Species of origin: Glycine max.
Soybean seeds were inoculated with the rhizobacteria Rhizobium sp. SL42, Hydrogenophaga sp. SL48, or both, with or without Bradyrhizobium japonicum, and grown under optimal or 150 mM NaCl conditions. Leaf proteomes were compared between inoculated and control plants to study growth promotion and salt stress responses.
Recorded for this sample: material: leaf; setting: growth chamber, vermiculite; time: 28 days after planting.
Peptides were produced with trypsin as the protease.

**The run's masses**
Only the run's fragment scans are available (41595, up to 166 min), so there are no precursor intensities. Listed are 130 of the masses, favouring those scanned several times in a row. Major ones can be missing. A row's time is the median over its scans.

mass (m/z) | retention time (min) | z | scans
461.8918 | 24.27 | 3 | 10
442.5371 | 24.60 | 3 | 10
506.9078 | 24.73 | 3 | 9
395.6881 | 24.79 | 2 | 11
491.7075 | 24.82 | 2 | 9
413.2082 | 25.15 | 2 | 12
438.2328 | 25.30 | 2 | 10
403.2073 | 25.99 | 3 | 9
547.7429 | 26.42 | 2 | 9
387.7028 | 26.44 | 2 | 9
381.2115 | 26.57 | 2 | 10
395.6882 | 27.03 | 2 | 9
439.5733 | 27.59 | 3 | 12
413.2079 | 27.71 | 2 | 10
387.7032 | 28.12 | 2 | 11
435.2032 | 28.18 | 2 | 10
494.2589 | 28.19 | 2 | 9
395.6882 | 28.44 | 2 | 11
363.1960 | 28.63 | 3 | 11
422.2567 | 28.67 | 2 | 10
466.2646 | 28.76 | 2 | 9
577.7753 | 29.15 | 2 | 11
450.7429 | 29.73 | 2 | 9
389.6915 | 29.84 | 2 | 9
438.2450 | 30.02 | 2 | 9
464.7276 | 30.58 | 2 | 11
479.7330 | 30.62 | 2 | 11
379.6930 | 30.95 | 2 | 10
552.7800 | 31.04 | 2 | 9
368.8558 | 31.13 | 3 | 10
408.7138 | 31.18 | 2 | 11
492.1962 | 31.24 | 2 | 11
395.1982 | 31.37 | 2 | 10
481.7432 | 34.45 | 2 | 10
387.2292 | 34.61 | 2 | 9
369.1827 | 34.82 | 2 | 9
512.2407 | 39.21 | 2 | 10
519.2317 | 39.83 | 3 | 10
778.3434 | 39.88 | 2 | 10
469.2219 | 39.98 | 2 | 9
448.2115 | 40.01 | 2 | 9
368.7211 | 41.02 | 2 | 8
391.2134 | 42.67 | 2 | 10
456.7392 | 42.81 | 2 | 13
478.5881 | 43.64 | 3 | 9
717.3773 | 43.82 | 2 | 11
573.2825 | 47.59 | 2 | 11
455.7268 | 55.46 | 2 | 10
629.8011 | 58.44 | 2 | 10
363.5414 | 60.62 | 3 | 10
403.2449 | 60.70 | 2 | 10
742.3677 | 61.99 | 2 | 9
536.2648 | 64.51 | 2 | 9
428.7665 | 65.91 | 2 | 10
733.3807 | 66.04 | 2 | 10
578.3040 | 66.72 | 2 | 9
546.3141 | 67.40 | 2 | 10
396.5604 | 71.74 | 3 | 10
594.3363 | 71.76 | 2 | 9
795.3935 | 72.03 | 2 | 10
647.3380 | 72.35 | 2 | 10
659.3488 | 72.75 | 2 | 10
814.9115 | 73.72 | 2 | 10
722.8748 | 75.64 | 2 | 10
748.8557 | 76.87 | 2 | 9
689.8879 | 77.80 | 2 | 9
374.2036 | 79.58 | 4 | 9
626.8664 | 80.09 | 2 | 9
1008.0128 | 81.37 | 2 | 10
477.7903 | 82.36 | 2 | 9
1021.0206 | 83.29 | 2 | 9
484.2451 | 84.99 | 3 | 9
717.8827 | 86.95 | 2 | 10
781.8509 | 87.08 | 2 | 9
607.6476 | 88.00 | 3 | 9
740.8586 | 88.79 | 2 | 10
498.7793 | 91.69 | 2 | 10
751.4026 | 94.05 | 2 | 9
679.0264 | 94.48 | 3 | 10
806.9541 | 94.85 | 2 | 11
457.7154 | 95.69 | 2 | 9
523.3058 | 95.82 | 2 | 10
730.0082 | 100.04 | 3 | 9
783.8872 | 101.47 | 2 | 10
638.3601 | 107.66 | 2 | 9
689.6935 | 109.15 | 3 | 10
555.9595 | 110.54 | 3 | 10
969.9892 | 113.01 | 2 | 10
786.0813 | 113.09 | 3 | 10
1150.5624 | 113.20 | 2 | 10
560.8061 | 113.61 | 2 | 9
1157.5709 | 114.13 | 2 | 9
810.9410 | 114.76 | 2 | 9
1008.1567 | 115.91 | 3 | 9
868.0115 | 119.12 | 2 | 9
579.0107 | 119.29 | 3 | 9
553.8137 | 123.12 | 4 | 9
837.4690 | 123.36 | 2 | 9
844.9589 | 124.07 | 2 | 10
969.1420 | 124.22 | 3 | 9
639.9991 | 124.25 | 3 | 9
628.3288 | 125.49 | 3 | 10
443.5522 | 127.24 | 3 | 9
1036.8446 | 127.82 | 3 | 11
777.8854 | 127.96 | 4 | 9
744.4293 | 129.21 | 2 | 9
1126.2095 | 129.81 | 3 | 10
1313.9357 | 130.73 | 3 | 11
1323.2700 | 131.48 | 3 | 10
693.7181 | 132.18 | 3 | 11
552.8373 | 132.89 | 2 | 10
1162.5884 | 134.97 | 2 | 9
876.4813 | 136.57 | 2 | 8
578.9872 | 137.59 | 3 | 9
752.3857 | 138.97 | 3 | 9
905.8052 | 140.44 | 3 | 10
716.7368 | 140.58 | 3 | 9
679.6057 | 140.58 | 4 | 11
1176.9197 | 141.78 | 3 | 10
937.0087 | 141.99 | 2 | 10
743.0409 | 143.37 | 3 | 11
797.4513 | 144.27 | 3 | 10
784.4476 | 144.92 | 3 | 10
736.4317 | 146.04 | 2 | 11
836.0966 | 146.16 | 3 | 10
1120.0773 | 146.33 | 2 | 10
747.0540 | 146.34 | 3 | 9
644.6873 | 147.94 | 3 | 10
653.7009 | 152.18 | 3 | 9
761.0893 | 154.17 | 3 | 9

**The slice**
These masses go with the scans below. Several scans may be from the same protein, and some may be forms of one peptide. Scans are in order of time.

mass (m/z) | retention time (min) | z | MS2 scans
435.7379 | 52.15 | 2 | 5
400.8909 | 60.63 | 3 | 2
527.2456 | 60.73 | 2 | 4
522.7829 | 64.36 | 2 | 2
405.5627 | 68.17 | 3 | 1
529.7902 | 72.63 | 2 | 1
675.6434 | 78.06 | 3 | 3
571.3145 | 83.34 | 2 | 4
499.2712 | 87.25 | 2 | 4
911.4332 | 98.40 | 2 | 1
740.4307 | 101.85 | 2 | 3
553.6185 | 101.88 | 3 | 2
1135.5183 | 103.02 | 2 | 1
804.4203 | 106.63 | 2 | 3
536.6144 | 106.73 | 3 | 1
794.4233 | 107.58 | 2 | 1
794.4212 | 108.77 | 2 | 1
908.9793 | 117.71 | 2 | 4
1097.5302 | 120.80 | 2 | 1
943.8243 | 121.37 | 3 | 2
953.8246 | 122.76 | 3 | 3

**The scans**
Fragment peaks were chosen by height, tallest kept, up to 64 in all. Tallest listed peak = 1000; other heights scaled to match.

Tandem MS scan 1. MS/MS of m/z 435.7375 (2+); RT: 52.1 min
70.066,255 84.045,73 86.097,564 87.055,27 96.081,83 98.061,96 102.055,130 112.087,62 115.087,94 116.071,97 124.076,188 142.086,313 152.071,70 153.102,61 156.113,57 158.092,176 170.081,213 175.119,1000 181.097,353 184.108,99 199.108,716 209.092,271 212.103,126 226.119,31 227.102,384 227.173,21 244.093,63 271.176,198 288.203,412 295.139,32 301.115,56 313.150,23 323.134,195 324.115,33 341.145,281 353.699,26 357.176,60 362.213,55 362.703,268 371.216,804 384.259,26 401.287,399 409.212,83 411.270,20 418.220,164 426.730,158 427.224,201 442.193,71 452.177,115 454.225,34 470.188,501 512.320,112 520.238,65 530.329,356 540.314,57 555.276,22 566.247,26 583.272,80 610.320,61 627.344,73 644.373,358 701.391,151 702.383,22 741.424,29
Candidate: EPNELLR
Assignment confidence: moderate, 70%
Assignments:
y1: 175.119
y6^2: 371.216
a2: 199.108
immonium L/I: 86.097
b4: 470.188
y2: 288.203
y3: 401.287
b2: 227.102
y5: 644.373
y4: 530.329
b3: 341.145
b2-H2O: 209.092
y6-NH3^2: 362.703
immonium P: 70.066
precursor-NH3^2: 427.224
y2-NH3: 271.176
b3-H2O: 323.134
y1-NH3: 158.092
precursor-H2O^2: 426.730
a1: 102.055
int PN: 212.103
b4-H2O: 452.177
y4-H2O: 512.320
int PN-CO: 184.108
b5: 583.272
y5-NH3: 627.344
immonium E-H2O: 84.045
a4: 442.193
int NE: 244.093
immonium R-NH3: 112.087
int NEL: 357.176
y6-H2O^2: 362.213
int PNEL: 454.225
b3-NH3: 324.115
y6: 741.424
immonium N: 87.055
b5-NH3: 566.247
y3-NH3: 384.259
a3: 313.150
a5: 555.276
int LL: 227.173

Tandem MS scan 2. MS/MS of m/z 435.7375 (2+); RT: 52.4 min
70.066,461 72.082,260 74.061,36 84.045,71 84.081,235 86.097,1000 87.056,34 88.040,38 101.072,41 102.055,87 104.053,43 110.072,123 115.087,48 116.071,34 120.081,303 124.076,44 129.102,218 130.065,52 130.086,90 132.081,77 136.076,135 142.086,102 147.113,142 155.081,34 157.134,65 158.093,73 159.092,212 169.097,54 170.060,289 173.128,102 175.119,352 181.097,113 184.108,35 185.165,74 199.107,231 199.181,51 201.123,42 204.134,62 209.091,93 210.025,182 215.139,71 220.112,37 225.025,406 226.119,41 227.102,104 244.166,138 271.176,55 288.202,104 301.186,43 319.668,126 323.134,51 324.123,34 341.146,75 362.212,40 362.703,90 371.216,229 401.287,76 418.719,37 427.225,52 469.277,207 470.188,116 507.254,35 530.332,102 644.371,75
Candidate: EPENLLR
Assignment confidence: moderate, 70%
Could also be: EPNELLR (very low, 25%)
Protein: SBP-type domain-containing protein (LOC100814273, I1JBB8), if the peptide is right
Assignments (top candidate):
immonium L/I: 86.097
immonium P: 70.066
y1: 175.119
a2: 199.107
y6^2: 371.216
b4: 470.188
b2: 227.102
y2: 288.202
b2-H2O: 209.091
y6-NH3^2: 362.703
a1: 102.055
y3: 401.287
int PEN: 341.146
y5: 644.371
y1-NH3: 158.093
immonium E-H2O: 84.045
y2-NH3: 271.176
precursor-NH3^2: 427.225
int PEN-H2O: 323.134
y6-H2O^2: 362.212
immonium N: 87.056

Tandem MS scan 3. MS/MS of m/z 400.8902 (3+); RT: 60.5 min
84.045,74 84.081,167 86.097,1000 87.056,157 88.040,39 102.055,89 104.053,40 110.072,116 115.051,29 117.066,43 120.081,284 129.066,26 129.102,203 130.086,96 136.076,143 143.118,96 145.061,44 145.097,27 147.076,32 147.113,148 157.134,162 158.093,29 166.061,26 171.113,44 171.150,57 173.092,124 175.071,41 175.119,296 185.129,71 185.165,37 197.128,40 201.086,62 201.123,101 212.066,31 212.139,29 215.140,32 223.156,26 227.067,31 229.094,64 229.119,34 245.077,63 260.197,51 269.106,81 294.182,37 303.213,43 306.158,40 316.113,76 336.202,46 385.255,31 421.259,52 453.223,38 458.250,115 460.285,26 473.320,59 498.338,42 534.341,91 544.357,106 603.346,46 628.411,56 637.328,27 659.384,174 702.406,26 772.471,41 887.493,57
Candidate: LAEDIDAAVKR
Assignment confidence: very high, 99%
Protein: a variant or close relative of AAA+ ATPase domain-containing protein (LOC100816354, I1KRI0)
Assignments:
immonium L/I: 86.097
y1: 175.119
y6: 659.384
immonium K-NH3: 84.081
a2: 157.134
y5: 544.357
immonium E: 102.055
int AED: 316.113
immonium E-H2O: 84.045
b2: 185.129
y4: 473.320
y8: 887.493
y2: 303.213
y7: 772.471
immonium D: 88.040
y3-NH3: 385.255
y1-NH3: 158.093

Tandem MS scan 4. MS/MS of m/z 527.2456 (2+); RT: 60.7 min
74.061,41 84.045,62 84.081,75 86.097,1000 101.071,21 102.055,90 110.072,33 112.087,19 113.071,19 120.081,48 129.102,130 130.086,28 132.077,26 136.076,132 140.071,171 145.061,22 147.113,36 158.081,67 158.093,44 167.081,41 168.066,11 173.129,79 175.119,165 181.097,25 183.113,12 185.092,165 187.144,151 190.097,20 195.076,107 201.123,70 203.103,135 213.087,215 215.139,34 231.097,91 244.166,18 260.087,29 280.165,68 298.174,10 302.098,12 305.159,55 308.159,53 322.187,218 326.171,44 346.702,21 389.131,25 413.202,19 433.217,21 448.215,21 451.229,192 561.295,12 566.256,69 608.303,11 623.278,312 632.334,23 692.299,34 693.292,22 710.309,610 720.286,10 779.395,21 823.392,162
Candidate: ETLSGDEFR
Assignment confidence: very high, 99%
Protein: AAA+ ATPase domain-containing protein (LOC100816354, I1KRI0)
Assignments:
immonium L/I: 86.097
y6: 710.309
y5: 623.278
y2: 322.187
b2-H2O: 213.087
y3: 451.229
y1: 175.119
y7: 823.392
int TL-CO: 187.144
a2: 203.103
b2: 231.097
a1: 102.055
int LS-CO: 173.129
int LS: 201.123
y4: 566.256
immonium E-H2O: 84.045
y2-NH3: 305.159
immonium F: 120.081
y1-NH3: 158.093
b3-H2O: 326.171
immonium T: 74.061
y6-H2O: 692.299
int TL: 215.139
int SGD: 260.087
int SGDE: 389.131
int SG: 145.061
y3-H2O: 433.217
immonium R-NH3: 112.087
b4-H2O: 413.202
int GDE: 302.098
int LS-H2O: 183.113

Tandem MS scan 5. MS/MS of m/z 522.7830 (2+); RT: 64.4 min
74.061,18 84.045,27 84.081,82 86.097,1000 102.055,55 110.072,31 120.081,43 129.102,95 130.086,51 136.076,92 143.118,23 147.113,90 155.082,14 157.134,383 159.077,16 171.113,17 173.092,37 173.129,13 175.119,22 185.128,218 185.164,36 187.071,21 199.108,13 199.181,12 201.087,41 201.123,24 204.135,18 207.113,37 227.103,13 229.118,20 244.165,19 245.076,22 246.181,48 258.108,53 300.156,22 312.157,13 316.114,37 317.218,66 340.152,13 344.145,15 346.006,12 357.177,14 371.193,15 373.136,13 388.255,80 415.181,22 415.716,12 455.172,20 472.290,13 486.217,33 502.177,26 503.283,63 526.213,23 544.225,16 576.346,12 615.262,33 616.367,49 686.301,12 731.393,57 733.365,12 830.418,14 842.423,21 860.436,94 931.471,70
Compared with scan 3, the neutral mass is about 156.10 Da lighter. Recurring here: scan 3's b2. Moved by the same mass: scan 3's y2 to 147.113 (y1 here), y4 to 317.218 (y3 here), y5 to 388.255 (y4 here), y6 to 503.283 (y5 here), y7 to 616.367 (y6 here).
Candidate: LAEDIDAAVK
Assignment confidence: very high, 99%
Protein: a variant or close relative of AAA+ ATPase domain-containing protein (LOC100816354, I1KRI0)
Assignments:
immonium L/I: 86.097
a2: 157.134
b2: 185.128
y1-H2O: 129.102
y8: 860.436
y1: 147.113
immonium K-NH3: 84.081
y4: 388.255
y9: 931.471
y3: 317.218
y5: 503.283
y7: 731.393
immonium E: 102.055
int DAA: 258.108
y1-NH3: 130.086
y6: 616.367
y2: 246.181
int AE: 201.087
int AE-CO: 173.092
int AED: 316.114
immonium E-H2O: 84.045
int DI-CO: 201.123
int AV-CO: 143.118
int IDA: 300.156
int ED: 245.076
int DIDA: 415.181
int DA: 187.071
y8-H2O: 842.423
int DI: 229.118
int AV: 171.113
int DA-CO: 159.077
int IDAA: 371.193
int DID: 344.145
int DAAV: 357.177

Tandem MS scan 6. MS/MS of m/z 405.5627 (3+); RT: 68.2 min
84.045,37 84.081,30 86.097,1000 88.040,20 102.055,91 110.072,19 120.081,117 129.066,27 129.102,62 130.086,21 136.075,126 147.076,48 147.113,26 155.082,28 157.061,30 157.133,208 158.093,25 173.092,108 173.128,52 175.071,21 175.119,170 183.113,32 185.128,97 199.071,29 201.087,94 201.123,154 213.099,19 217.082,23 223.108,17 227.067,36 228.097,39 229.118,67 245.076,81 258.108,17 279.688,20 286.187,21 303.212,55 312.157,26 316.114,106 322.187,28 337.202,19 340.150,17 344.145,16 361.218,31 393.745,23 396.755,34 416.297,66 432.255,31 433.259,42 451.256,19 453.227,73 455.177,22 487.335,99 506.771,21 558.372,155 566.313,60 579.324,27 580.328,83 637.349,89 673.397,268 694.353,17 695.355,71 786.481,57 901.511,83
Candidate: LAEDIDAAIKR
Assignment confidence: very high, 99%
Protein: AAA+ ATPase domain-containing protein (LOC100816354, I1KRI0)
Assignments:
immonium L/I: 86.097
y6: 673.397
a2: 157.133
y1: 175.119
y5: 558.372
int AE-CO: 173.092
int AED: 316.114
y4: 487.335
b2: 185.128
int AE: 201.087
immonium E: 102.055
y8: 901.511
int ED: 245.076
y3: 416.297
y7: 786.481
y2: 303.212
immonium E-H2O: 84.045
int ED-H2O: 227.067
immonium K-NH3: 84.081
y1-NH3: 158.093
int ED-CO: 217.082
y7^2: 393.745
y2-NH3: 286.187
y9-H2O^2: 506.771
y5^2: 279.688
immonium D: 88.040
y6^2: 337.202
y8^2: 451.256
int DAA: 258.108
int DID: 344.145
Probably co-isolated: LDFAVSR (2+), giving b2 229.118, y3 361.218, y4 432.255, y5 579.324, y6 694.353

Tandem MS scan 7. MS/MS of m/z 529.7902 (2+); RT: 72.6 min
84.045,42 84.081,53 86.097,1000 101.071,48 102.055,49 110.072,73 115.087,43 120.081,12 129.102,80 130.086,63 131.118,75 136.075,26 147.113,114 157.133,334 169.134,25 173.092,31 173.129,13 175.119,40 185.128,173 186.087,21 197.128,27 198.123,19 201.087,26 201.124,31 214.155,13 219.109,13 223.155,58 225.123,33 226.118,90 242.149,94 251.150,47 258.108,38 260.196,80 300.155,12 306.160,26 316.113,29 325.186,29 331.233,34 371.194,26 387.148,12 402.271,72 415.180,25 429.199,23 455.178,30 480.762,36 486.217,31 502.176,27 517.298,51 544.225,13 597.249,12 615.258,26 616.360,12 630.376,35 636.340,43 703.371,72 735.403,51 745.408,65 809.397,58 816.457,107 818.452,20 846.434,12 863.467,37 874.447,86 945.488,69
Relative to scan 6, this peptide measures about 156.10 Da lighter. Shared peaks include scan 6's b2. Shifted by that mass: that scan's y2 to 147.113 (y1 here), y3 to 260.196 (y2 here), y4 to 331.233 (y3 here), y5 to 402.271 (y4 here), y6 to 517.298 (y5 here).
Candidate: LAEDIDAAIK
Assignment confidence: very high, 99%
Protein: AAA+ ATPase domain-containing protein (LOC100816354, I1KRI0)
Assignments:
immonium L/I: 86.097
a2: 157.133
b2: 185.128
y1: 147.113
y8: 874.447
y2: 260.196
y1-H2O: 129.102
y4: 402.271
y9: 945.488
y7: 745.408
y1-NH3: 130.086
immonium K-NH3: 84.081
y5: 517.298
immonium E: 102.055
immonium E-H2O: 84.045
int DAA: 258.108
y6: 630.376
y3: 331.233
int AE-CO: 173.092
int AED: 316.113
int AE: 201.087
int IDAA: 371.194
int DIDA: 415.180
b4: 429.199
int IDA: 300.155
Probably co-isolated: VPQVSSAMLK (2+), giving b2 197.128, b3 325.186, y6 636.340, y7 735.403, y8 863.467

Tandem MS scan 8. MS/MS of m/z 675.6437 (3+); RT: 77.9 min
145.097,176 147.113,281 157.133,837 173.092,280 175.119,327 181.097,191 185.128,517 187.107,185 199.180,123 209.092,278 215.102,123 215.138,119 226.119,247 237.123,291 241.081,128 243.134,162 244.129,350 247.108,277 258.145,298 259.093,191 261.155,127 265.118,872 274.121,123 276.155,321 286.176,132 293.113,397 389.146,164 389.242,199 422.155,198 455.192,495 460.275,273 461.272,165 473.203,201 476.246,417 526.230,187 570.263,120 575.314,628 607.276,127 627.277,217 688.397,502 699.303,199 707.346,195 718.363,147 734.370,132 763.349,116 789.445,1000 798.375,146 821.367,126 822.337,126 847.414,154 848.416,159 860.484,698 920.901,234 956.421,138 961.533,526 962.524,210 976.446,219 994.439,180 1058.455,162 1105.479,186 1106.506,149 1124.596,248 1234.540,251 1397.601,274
Candidate: LAAEDKYEEEEEEALEK
Assignment confidence: very high, 99%
Protein: Chalcone-flavonone isomerase family protein (C6SV98)
Assignments:
a2: 157.133
b2: 185.128
y2: 276.155
y2-H2O: 258.145
y1: 147.113
y11: 1397.601
y4: 460.275
y10: 1234.540
y15^2: 920.901
y8: 976.446
y3: 389.242
y11^2: 699.303
int YEE: 422.155
y9: 1105.479
y7 isotope: 848.416
y7: 847.414
y6: 718.363
y16^2: 956.421
y12^2: 763.349

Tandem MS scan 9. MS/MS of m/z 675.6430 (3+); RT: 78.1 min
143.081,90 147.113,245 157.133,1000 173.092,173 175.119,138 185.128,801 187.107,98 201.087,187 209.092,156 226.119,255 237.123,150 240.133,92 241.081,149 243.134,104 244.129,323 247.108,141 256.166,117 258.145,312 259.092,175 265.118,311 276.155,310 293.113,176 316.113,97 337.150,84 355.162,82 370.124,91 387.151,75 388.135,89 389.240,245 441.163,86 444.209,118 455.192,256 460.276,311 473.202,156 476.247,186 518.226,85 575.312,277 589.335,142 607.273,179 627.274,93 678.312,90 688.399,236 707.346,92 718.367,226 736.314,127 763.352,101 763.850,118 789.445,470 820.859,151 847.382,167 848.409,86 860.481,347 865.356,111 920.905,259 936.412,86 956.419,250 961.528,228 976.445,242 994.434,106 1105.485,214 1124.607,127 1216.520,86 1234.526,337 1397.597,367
Same precursor as scan 8 and at about the same time. Shared peaks include that scan's y6, y8, y9, y10, y11, y12^2, y15^2 and y16^2.
Candidate: LAAEDKYEEEEEEALEK
Assignment confidence: very high, 99%
Protein: Chalcone-flavonone isomerase family protein (C6SV98)
Assignments:
a2: 157.133
b2: 185.128
y11: 1397.597
y10: 1234.526
int DK: 244.129
y2-H2O: 258.145
int YE-CO: 265.118
y4: 460.276
y2: 276.155
y15^2: 920.905
y16^2: 956.419
y3: 389.240
y1: 147.113
y8: 976.445
y6: 718.367
y9: 1105.485
int AE: 201.087
int YE: 293.113
int EE: 259.092
int AE-CO: 173.092
y13^2: 820.859
int EE-H2O: 241.081
int AEDK: 444.209
y12^2 isotope: 763.850
b3: 256.166
int LE: 243.134
y12^2: 763.352
int AED: 316.113
int EEE-H2O: 370.124
int AA: 143.081
int EEE: 388.135
y10-H2O: 1216.520
int AAED: 387.151

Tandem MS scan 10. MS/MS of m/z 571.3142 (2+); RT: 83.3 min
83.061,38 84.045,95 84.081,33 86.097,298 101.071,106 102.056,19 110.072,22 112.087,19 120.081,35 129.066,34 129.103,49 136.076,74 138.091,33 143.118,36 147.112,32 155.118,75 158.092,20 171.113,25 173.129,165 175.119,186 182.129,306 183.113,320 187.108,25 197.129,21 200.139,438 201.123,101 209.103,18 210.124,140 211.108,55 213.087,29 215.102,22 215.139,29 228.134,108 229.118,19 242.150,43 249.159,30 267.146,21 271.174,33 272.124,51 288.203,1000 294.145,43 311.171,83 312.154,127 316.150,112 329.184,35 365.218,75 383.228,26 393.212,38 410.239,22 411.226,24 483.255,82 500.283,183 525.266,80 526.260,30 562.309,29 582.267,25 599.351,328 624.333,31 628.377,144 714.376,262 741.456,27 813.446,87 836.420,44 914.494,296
Candidate: QVTVDVPDIR
Assignment confidence: very high, 99%
Protein: AAA+ ATPase domain-containing protein (LOC100816354, I1KRI0)
Assignments:
y2: 288.203
a2: 200.139
y5: 599.351
int VT-H2O: 183.113
immonium L/I: 86.097
y8: 914.494
y6: 714.376
y1: 175.119
y4: 500.283
int VT-CO: 173.129
b2-H2O: 210.124
b3-NH3: 312.154
int TVD: 316.150
b2: 228.134
a1: 101.071
int VT: 201.123
immonium Q-NH3: 84.045
y7: 813.446
b3-H2O: 311.171
y4-NH3: 483.255
b5-H2O: 525.266
b2-NH3: 211.108
b8-H2O: 836.420
b3: 329.184
y2-NH3: 271.174
b6-H2O: 624.333
int PD: 213.087
precursor-H2O^2: 562.309
int VD-CO: 187.108
b4-NH3: 411.226
b4-H2O: 410.239
int VD: 215.102
int VP: 197.129
y1-NH3: 158.092
int DI: 229.118
immonium R-NH3: 112.087

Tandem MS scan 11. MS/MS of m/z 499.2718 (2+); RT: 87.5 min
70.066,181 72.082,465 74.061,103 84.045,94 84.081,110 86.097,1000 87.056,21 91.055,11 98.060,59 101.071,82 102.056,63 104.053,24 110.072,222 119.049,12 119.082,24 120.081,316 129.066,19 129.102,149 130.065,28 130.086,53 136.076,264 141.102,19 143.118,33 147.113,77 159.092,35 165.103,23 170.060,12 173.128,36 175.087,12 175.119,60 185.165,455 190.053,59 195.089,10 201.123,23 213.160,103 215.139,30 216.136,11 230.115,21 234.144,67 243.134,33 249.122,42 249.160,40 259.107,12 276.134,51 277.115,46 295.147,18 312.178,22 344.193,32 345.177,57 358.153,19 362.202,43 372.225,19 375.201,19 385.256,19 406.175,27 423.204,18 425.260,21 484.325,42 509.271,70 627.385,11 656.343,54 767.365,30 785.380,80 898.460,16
Candidate: VIEFFQSK
Assignment confidence: very high, 99%
Protein: Chalcone-flavonone isomerase family protein (C6SV98)
Assignments:
immonium L/I: 86.097
immonium V: 72.082
a2: 185.165
immonium F: 120.081
y1-H2O: 129.102
immonium K-NH3: 84.081
b2: 213.160
immonium E-H2O: 84.045
immonium Q: 101.071
y6: 785.380
y1: 147.113
y4: 509.271
y2: 234.144
immonium E: 102.056
y3-NH3: 345.177
y5: 656.343
y1-NH3: 130.086
int FQ: 276.134
int EF: 277.115
y3: 362.202
int EF-CO: 249.122
int IE: 243.134
y3-H2O: 344.193
int IE-CO: 215.139
y6-H2O: 767.365
int FFQ: 423.204
y7: 898.460
int EF-H2O: 259.107
y2-H2O: 216.136

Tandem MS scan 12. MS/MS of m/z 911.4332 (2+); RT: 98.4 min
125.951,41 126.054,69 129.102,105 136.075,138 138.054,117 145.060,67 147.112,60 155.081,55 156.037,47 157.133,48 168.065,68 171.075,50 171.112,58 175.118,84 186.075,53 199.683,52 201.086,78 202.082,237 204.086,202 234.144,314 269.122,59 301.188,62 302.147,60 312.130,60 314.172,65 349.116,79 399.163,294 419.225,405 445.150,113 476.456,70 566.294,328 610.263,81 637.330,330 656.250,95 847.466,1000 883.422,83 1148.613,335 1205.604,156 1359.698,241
Candidate: SGGM[+15.9949]GGPGGPGFPLAFGQSK
Assignment confidence: very high, 99%
Protein: AAA+ ATPase domain-containing protein (LOC100816354, I1KRI0)
Assignments:
y8: 847.466
y4: 419.225
y11: 1148.613
y6: 637.330
y5: 566.294
y2: 234.144
b6-CH4SO: 399.163
y14: 1359.698
b3: 202.082
b6-H2O: 445.150
y1-H2O: 129.102
b9-H2O: 656.250
b4: 349.116
b2: 145.060
y1: 147.112
int PGF: 302.147
int GGPG: 269.122
int GP: 155.081

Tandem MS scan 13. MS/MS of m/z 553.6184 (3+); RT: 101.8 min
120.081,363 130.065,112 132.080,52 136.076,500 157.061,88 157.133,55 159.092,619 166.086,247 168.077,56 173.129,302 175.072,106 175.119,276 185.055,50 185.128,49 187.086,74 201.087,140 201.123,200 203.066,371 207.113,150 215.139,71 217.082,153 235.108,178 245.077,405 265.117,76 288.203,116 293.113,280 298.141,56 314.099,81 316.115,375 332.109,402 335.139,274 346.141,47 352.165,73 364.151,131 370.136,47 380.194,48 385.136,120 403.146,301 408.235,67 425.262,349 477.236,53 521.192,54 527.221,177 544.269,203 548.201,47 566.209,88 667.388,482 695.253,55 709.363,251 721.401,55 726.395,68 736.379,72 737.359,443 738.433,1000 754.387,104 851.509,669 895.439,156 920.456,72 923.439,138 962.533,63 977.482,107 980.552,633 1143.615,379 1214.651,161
Candidate: ISDEAYEIALEHIR
Assignment confidence: very high, 99%
Protein: AAA+ ATPase domain-containing protein (LOC100816354, I1KRI0)
Assignments:
y6: 738.433
y7: 851.509
y8: 980.552
immonium Y: 136.076
y5: 667.388
int DE: 245.077
int SDE: 332.109
y9: 1143.615
int DEA: 316.115
int SD: 203.066
y3: 425.262
a2: 173.129
int SDEA: 403.146
int YE: 293.113
y1: 175.119
b2: 201.123
int AY: 235.108
y10: 1214.651
int DE-CO: 217.082
int AY-CO: 207.113
int EA: 201.087
int EAY: 364.151
y2: 288.203
int SD-CO: 175.072
int SDE-H2O: 314.099
int YE-CO: 265.117
y3-NH3: 408.235
y8-H2O: 962.533
b3-H2O: 298.141
y6-NH3: 721.401
int IA-CO: 157.133
int AYEI: 477.236
int SD-H2O: 185.055
int IA: 185.128
int LEH: 380.194
int EAY-H2O: 346.141

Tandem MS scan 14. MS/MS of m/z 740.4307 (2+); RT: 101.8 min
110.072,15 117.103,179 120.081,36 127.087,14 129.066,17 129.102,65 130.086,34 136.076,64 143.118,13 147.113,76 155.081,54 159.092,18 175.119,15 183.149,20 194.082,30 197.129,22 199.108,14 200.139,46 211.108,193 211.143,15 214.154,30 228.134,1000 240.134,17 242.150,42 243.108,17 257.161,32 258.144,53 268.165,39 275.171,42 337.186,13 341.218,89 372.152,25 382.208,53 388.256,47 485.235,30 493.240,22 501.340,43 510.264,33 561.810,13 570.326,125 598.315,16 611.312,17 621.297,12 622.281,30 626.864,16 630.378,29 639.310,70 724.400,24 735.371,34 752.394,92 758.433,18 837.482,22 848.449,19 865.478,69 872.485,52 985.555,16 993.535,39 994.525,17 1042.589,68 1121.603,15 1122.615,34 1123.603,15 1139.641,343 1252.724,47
Candidate: VQLPGLNQELLQK
Assignment confidence: very high, 99%
Protein: AAA+ ATPase domain-containing protein (LOC100816354, I1KRI0)
Assignments:
b2: 228.134
y10: 1139.641
b2-NH3: 211.108
y10^2: 570.326
b3: 341.218
y1: 147.113
int PGLNQE: 639.310
y9: 1042.589
y1-H2O: 129.102
int PG: 155.081
int PGLN: 382.208
y2-NH3: 258.144
y7: 872.485
y3: 388.256
y11: 1252.724
a2: 200.139
y4: 501.340
y2: 275.171
int QL: 242.150
int LPG: 268.165
y10-NH3: 1122.615
y1-NH3: 130.086
int PGLNQ: 510.264
y2-H2O: 257.161
int LNQE: 485.235
int QL-CO: 214.154
y5: 630.378
int NQE: 372.152
int LP-CO: 183.149
y6: 758.433
int NQ: 243.108
y11^2: 626.864
int LP: 211.143
int PG-CO: 127.087
y10-NH3^2: 561.810

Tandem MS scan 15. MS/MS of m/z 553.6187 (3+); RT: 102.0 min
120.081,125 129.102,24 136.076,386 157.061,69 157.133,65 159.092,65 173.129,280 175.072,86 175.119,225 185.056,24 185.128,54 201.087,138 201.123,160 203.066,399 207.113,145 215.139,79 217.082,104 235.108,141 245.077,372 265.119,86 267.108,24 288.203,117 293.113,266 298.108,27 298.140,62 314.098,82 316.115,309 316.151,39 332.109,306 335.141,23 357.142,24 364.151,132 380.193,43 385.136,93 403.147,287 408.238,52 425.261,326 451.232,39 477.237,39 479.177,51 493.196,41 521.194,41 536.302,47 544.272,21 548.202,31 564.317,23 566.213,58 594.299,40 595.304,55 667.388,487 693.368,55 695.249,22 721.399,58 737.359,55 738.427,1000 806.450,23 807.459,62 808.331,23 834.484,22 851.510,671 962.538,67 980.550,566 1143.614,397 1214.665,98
The same precursor as scan 13 and at about the same time. The peaks in common include scan 13's y2, y3, y5, y6, y7, y8, y9 and y10.
Candidate: ISDEAYEIALEHIR
Assignment confidence: very high, 99%
Protein: AAA+ ATPase domain-containing protein (LOC100816354, I1KRI0)
Assignments:
y6: 738.427
y7: 851.510
y8: 980.550
y5: 667.388
int SD: 203.066
y9: 1143.614
immonium Y: 136.076
int DE: 245.077
y3: 425.261
int DEA: 316.115
int SDE: 332.109
int SDEA: 403.147
a2: 173.129
int YE: 293.113
y1: 175.119
b2: 201.123
int AY-CO: 207.113
int AY: 235.108
int EA: 201.087
int EAY: 364.151
y2: 288.203
int DE-CO: 217.082
y10: 1214.665
int YE-CO: 265.119
int SD-CO: 175.072
int SDE-H2O: 314.098
y8-H2O: 962.538
int IA-CO: 157.133
b3-H2O: 298.140
y6-NH3: 721.399
int IA: 185.128
y3-NH3: 408.238
int DEAY: 479.177
int LEH: 380.193
int EAYE: 493.196
int AYEI: 477.237
b3: 316.151
int ALEH: 451.232
int EH: 267.108
int SD-H2O: 185.056
b7: 808.331
y7-NH3: 834.484

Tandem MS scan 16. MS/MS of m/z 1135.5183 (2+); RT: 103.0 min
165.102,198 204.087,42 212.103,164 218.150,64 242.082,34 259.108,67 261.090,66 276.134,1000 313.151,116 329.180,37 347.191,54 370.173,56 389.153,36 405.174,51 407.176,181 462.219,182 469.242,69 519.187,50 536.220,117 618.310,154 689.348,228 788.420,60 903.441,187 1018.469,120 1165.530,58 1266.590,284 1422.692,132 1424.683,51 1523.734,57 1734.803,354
Candidate: FQMEPNTGVTFDDVAGVDEAK
Assignment confidence: very high, 99%
Protein: AAA+ ATPase domain-containing protein (LOC100816354, I1KRI0)
Assignments:
b2: 276.134
y17: 1734.803
y12: 1266.590
y7: 689.348
y9: 903.441
y4: 462.219
b3: 407.176
int PN: 212.103
y6: 618.310
y14: 1422.692
y10: 1018.469
b4: 536.220
int PNT: 313.151
int PNTGV: 469.242
b2-NH3: 259.108
int ME: 261.090
y2: 218.150
y8: 788.420
y11: 1165.530
y15: 1523.734
int PNTG: 370.173
y3: 347.191
b4-NH3: 519.187
y3-H2O: 329.180

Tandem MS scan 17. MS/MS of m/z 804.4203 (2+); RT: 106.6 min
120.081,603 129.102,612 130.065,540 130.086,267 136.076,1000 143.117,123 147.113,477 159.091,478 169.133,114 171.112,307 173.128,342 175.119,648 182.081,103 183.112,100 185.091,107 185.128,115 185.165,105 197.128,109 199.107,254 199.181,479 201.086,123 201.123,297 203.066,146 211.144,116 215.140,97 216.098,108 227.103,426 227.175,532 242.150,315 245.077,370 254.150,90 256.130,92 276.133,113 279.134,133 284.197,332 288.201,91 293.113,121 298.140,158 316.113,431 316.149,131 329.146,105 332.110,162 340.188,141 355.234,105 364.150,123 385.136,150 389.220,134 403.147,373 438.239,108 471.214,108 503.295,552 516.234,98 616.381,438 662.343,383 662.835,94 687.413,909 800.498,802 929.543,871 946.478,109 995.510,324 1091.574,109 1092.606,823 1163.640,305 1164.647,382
Candidate: LSDEAYEIALSQIR
Assignment confidence: very high, 99%
Protein: a variant or close relative of AAA+ ATPase domain-containing protein (LOC100816354, I1KRI0)
Assignments:
immonium Y: 136.076
y6: 687.413
y8: 929.543
y9: 1092.606
y7: 800.498
y1: 175.119
y4: 503.295
y5: 616.381
int DEA: 316.113
y10 isotope: 1164.647
int SDEA: 403.147
int DE: 245.077
a2: 173.128
int QI: 242.150
y10: 1163.640
b2: 201.123
int SDE: 332.110
b3-H2O: 298.140
int SD: 203.066
b3: 316.149
int EA: 201.086
int EAY: 364.150
int YE: 293.113
int IA: 185.128
int SQ: 216.098
b2-H2O: 183.112
b5: 516.234
y2: 288.201

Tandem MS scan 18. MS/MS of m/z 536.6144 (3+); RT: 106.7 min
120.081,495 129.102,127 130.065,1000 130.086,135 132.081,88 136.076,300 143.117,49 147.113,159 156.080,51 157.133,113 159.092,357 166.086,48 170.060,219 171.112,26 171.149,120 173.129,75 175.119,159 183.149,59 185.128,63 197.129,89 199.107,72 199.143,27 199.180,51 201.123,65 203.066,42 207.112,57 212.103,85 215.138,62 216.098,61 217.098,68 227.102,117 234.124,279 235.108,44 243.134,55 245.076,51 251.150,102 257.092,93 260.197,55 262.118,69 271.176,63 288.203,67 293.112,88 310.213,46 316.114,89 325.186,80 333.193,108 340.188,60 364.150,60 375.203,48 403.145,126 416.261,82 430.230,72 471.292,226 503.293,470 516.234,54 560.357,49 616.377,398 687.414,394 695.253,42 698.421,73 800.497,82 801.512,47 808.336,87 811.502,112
Same neutral mass as scan 17, in a different charge state and at about the same time. Recurring here: that scan's b2, b5, y1, y2, y4, y5, y6 and y7.
Candidate: LSDEAYEIALSQIR
Assignment confidence: very high, 99%
Protein: a variant or close relative of AAA+ ATPase domain-containing protein (LOC100816354, I1KRI0)
Assignments:
y4: 503.293
y5: 616.377
y6: 687.414
immonium Y: 136.076
y1: 175.119
int SDEA: 403.145
int DEA: 316.114
b7: 808.336
y3: 416.261
y7: 800.497
a2: 173.129
y2: 288.203
b2: 201.123
y2-NH3: 271.176
int EAY: 364.150
b5: 516.234

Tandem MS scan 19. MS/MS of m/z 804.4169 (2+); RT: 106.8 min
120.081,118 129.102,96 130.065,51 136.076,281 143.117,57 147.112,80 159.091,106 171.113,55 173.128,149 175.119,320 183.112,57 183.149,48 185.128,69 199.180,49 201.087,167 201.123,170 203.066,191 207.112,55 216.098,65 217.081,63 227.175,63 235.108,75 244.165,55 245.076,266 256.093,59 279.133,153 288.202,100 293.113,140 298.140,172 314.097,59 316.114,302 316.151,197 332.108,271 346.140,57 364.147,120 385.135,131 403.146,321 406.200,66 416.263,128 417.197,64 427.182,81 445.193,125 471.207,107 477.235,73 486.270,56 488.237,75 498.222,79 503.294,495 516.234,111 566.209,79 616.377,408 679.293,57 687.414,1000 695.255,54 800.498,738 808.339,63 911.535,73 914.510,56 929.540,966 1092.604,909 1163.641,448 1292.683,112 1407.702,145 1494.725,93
Same neutral mass as scan 18, at another charge and at about the same time. Shared peaks include scan 18's b7, y1, y2, y3, y4, y5, y6 and y7.
Candidate: LSDEAYEIALSQIR
Assignment confidence: very high, 99%
Protein: a variant or close relative of AAA+ ATPase domain-containing protein (LOC100816354, I1KRI0)
Assignments:
y6: 687.414
y8: 929.540
y9: 1092.604
y7: 800.498
y4: 503.294
y10: 1163.641
y5: 616.377
int SDEA: 403.146
y1: 175.119
int DEA: 316.114
immonium Y: 136.076
int SDE: 332.108
int DE: 245.076
b3: 316.151
int SD: 203.066
b3-H2O: 298.140
b2: 201.123
int EA: 201.087
a2: 173.128
y12: 1407.702
int YE: 293.113
y3: 416.263
b4: 445.193
int EAY: 364.147
y11: 1292.683
b5: 516.234
y2: 288.202
b4-H2O: 427.182
b5-H2O: 498.222
a5: 488.237
int AY: 235.108
int AYEI: 477.235
y8-H2O: 911.535
int IA: 185.128
int YEI: 406.200
int SQ: 216.098
a4: 417.197
int DE-CO: 217.081
b7: 808.339
int SDE-H2O: 314.097
b6: 679.293
b2-H2O: 183.112
int EAY-H2O: 346.140
y4-NH3: 486.270
int AY-CO: 207.112

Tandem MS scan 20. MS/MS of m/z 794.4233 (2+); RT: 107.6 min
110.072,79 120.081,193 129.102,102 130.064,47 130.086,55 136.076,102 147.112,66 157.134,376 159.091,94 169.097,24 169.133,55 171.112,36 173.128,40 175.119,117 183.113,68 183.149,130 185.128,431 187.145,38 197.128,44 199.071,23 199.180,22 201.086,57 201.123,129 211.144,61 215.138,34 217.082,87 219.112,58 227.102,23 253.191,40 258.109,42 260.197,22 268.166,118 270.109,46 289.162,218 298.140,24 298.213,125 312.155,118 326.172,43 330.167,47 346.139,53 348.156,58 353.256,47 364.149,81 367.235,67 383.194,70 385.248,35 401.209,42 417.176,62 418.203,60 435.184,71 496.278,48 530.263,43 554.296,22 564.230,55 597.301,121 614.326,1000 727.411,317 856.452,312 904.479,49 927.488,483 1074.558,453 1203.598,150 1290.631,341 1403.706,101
Candidate: AILSEFAEIPVENR
Assignment confidence: very high, 99%
Protein: a variant or close relative of AAA+ ATPase domain-containing protein (LOC100816354, I1KRI0)
Assignments:
y5: 614.326
y8: 927.488
y9: 1074.558
b2: 185.128
a2: 157.134
y11: 1290.631
y6: 727.411
y7: 856.452
y2: 289.162
immonium F: 120.081
y10: 1203.598
int IP-CO: 183.149
int LS: 201.123
b3: 298.213
y5-NH3: 597.301
int LSE-H2O: 312.155
y1: 175.119
y12: 1403.706
int SE: 217.082
int SEF: 364.149
int LS-H2O: 183.113
b4-H2O: 367.235
int IP: 211.144
y3: 418.203
int EFA: 348.156
int FA: 219.112
int AE: 201.086
int PV-CO: 169.133
int SEF-H2O: 346.139
b5-H2O: 496.278
int LSE: 330.167
int PV: 197.128
int PVE: 326.172
int LS-CO: 173.128
b4: 385.248
int SE-H2O: 199.071

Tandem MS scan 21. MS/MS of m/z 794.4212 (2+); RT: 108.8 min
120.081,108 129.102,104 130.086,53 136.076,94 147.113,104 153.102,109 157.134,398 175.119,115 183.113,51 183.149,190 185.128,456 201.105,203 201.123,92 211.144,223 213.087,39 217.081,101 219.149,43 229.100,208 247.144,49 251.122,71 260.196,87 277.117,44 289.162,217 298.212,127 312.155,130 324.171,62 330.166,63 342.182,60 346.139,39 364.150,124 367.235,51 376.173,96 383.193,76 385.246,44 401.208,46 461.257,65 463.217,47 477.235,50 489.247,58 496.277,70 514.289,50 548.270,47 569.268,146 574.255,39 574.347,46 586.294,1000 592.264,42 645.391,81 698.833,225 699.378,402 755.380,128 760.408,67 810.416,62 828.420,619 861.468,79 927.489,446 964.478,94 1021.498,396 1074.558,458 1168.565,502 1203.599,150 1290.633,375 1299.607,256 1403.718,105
Candidate: AILSEFVEIPAENR
Assignment confidence: low, 50%
Could also be: ALLSEFVEIPAENR (low, 50%)
Protein: AAA+ ATPase domain-containing protein (LOC100816354, I1KRI0)
Assignments (top candidate):
y5: 586.294
y7: 828.420
y9: 1074.558
b2: 185.128
y8: 927.489
y6: 699.378
a2: 157.134
y11: 1290.633
int IP: 211.144
y2: 289.162
int IP-CO: 183.149
y10: 1203.599
y5-NH3: 569.268
int LSE-H2O: 312.155
b3: 298.212
int SEF: 364.150
y1: 175.119
immonium F: 120.081
y12: 1403.718
int SE: 217.081
int LS: 201.123
b5-H2O: 496.277
int LSE: 330.166
y7-H2O: 810.416
b4-H2O: 367.235
int LS-H2O: 183.113
int LSEF: 477.235
b5: 514.289
int FV: 247.144
int SEFV: 463.217
b4: 385.246
int EF: 277.117
int FV-CO: 219.149
int SEF-H2O: 346.139

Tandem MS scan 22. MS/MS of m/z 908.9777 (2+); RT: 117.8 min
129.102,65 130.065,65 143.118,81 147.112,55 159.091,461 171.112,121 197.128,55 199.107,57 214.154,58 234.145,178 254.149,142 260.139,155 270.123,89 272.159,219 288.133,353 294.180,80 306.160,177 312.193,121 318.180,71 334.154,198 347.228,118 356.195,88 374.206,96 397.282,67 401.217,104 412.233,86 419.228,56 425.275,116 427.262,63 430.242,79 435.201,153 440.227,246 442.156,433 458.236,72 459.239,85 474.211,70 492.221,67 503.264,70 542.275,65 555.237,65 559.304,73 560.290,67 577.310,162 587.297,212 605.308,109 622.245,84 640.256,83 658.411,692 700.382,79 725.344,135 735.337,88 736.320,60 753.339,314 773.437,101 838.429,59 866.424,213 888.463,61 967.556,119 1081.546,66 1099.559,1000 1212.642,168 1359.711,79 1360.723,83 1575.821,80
Candidate: GLTWFIPNDDPTLISK
Assignment confidence: very high, 99%
Protein: AAA+ ATPase domain-containing protein (LOC100816354, I1KRI0)
Assignments:
y10: 1099.559
y6: 658.411
immonium W: 159.091
int PNDD: 442.156
int TW: 288.133
b4-H2O: 440.227
b3: 272.159
b5-H2O: 587.297
int WF: 334.154
y2: 234.145
int WF-CO: 306.160
y11: 1212.642
a5: 577.310
int TW-CO: 260.139
int TWF: 435.201
b3-H2O: 254.149
int PTL: 312.193
b2: 171.112
y3: 347.228
int PTLI: 425.275
b5: 605.308
int LTW: 401.217
y7: 773.437
int TW-H2O: 270.123
int PNDDPT: 640.256
y12 isotope: 1360.723
a2: 143.118
int PTL-H2O: 294.180
y12: 1359.711
a4: 430.242
b6-H2O: 700.382
b4: 458.236
y10-H2O: 1081.546
y1-H2O: 129.102
y8: 888.463
int PT: 199.107
y1: 147.112

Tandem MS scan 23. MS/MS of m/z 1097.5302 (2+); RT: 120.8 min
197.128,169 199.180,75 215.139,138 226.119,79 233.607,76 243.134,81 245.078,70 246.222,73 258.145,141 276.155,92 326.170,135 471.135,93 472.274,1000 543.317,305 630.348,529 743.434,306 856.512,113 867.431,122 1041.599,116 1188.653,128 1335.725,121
Candidate: ELEDNEEFFNALISAPVEK
Assignment confidence: high, 85%
Assignments:
y4: 472.274
y6: 630.348
y7: 743.434
y5: 543.317
int PV: 197.128
y2-H2O: 258.145
a2: 215.139
int PVE: 326.170
y11: 1188.653
y12: 1335.725
y10: 1041.599
y8: 856.512
y2: 276.155
b2: 243.134
int ED: 245.078

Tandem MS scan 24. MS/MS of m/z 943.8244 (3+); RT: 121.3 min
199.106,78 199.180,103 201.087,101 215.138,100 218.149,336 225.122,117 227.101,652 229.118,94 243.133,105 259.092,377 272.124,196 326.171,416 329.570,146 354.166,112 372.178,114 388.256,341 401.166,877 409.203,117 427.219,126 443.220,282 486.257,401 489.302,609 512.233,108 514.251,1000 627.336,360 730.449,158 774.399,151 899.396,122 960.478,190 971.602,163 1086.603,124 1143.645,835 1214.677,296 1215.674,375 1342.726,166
Candidate: AAEEIIFGEPEVTTGAAGDLQQITGLAK
Assignment confidence: very high, 99%
Protein: a variant or close relative of AAA+ ATPase domain-containing protein (LOC100816354, I1KRI0)
Assignments:
b5: 514.251
b4: 401.166
y11: 1143.645
int EP: 227.101
y5: 489.302
int PEV: 326.171
a5: 486.257
int EE: 259.092
y12 isotope: 1215.674
b6: 627.336
y4: 388.256
y2: 218.149
y12: 1214.677
b3: 272.124
b9: 960.478
y14: 1342.726
y9: 971.602
y7: 730.449
b7: 774.399
int PEVT: 427.219
y10: 1086.603
int EI-H2O: 225.122
int EEI: 372.178
int EEI-H2O: 354.166
int EI: 243.133
int AE: 201.087
int IT: 215.138
int EV: 229.118
int EP-CO: 199.106

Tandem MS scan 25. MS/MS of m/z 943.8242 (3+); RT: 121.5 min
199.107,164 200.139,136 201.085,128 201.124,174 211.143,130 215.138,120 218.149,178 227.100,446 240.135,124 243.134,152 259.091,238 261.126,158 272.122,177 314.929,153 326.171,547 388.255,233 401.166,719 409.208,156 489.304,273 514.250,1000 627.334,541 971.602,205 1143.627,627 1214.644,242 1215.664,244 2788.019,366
Same precursor as scan 24 and at about the same time. The peaks in common include that scan's b4, b5, b6, y2, y4, y5, y9 and y11.
Candidate: AAEEIIFGEPEVTTGAAGDLQQITGLAK
Assignment confidence: high, 90%
Protein: a variant or close relative of AAA+ ATPase domain-containing protein (LOC100816354, I1KRI0)
Assignments:
b5: 514.250
b4: 401.166
y11: 1143.627
int PEV: 326.171
b6: 627.334
int EP: 227.100
y5: 489.304
int EE: 259.091
y4: 388.255
y9: 971.602
y2: 218.149
b3: 272.122
y2-NH3: 201.124
int EP-CO: 199.107
int EI: 243.134
y2-H2O: 200.139
int AE: 201.085
int IT: 215.138

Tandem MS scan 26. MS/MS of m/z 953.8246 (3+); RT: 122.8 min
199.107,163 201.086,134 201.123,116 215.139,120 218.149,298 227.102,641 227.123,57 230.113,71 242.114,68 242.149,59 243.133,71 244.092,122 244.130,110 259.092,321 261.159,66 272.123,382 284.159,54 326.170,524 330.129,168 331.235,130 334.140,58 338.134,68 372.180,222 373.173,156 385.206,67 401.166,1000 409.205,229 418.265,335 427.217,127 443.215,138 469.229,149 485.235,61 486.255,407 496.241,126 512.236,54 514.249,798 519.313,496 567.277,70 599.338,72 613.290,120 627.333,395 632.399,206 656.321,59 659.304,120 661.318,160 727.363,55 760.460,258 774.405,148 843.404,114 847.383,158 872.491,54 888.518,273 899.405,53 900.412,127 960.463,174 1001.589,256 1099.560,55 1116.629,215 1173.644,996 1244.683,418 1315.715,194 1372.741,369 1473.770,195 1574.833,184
Candidate: AAEEIIFGEPEVTTGAAGDLQQITSLAK
Assignment confidence: very high, 99%
Protein: AAA+ ATPase domain-containing protein (LOC100816354, I1KRI0)
Assignments:
b4: 401.166
y11: 1173.644
b5: 514.249
int EP: 227.102
int PEV: 326.170
y5: 519.313
y12: 1244.683
a5: 486.255
b6: 627.333
b3: 272.123
y14: 1372.741
y4: 418.265
int EE: 259.092
y2: 218.149
y8: 888.518
y7: 760.460
y9: 1001.589
y10: 1116.629
y6: 632.399
y15: 1473.770
y13: 1315.715
y16: 1574.833
b9: 960.463
int AEE: 330.129
int EP-CO: 199.107
a4: 373.173
b7: 774.405
int AEEI: 443.215
int AE: 201.086
y3: 331.235
int PEVT: 427.217
b5-H2O: 496.241
int AGD: 244.092
int IT: 215.139
y2-NH3: 201.123
a3: 244.130
a6: 599.338
int TGA: 230.113
int EI: 243.133
int IF: 261.159
int DLQQ: 485.235
int LQ: 242.149
int FGE: 334.140

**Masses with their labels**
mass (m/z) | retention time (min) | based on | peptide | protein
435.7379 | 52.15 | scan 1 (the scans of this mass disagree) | EPNELLR (uncertain) | -
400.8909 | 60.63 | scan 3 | LAEDIDAAVKR | a variant or close relative of AAA+ ATPase domain-containing protein (I1KRI0)
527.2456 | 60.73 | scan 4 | ETLSGDEFR | AAA+ ATPase domain-containing protein (I1KRI0)
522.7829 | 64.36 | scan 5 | LAEDIDAAVK | a variant or close relative of AAA+ ATPase domain-containing protein (I1KRI0)
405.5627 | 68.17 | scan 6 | LAEDIDAAIKR | AAA+ ATPase domain-containing protein (I1KRI0)
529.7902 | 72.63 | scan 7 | LAEDIDAAIK | AAA+ ATPase domain-containing protein (I1KRI0)
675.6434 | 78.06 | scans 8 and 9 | LAAEDKYEEEEEEALEK | Chalcone-flavonone isomerase family protein (C6SV98)
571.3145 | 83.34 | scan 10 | QVTVDVPDIR | AAA+ ATPase domain-containing protein (I1KRI0)
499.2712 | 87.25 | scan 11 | VIEFFQSK | Chalcone-flavonone isomerase family protein (C6SV98)
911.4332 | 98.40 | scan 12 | SGGM[+15.9949]GGPGGPGFPLAFGQSK | AAA+ ATPase domain-containing protein (I1KRI0)
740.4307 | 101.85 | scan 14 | VQLPGLNQELLQK | AAA+ ATPase domain-containing protein (I1KRI0)
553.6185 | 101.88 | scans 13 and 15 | ISDEAYEIALEHIR | AAA+ ATPase domain-containing protein (I1KRI0)
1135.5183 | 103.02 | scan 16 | FQMEPNTGVTFDDVAGVDEAK | AAA+ ATPase domain-containing protein (I1KRI0)
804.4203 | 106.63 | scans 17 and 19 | LSDEAYEIALSQIR | a variant or close relative of AAA+ ATPase domain-containing protein (I1KRI0)
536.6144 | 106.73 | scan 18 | LSDEAYEIALSQIR | a variant or close relative of AAA+ ATPase domain-containing protein (I1KRI0)
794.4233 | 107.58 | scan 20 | AILSEFAEIPVENR | a variant or close relative of AAA+ ATPase domain-containing protein (I1KRI0)
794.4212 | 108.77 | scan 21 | AILSEFVEIPAENR (I or L uncertain) | AAA+ ATPase domain-containing protein (I1KRI0)
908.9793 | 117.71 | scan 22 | GLTWFIPNDDPTLISK | AAA+ ATPase domain-containing protein (I1KRI0)
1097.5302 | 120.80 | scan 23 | ELEDNEEFFNALISAPVEK | -
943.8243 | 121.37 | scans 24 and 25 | AAEEIIFGEPEVTTGAAGDLQQITGLAK | a variant or close relative of AAA+ ATPase domain-containing protein (I1KRI0)
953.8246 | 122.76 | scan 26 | AAEEIIFGEPEVTTGAAGDLQQITSLAK | AAA+ ATPase domain-containing protein (I1KRI0)

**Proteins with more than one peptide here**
- Scans 3, 4, 5, 6, 7, 10, 12, 13, 14, 15, 16, 17, 18, 19, 20, 21, 22, 24, 25 and 26: 16 peptides of AAA+ ATPase domain-containing protein (LOC100816354, I1KRI0) or of its close relatives.
- Scans 8, 9 and 11: 2 peptides of Chalcone-flavonone isomerase family protein (C6SV98). These scans cover residues 112-136 of its 227 residues.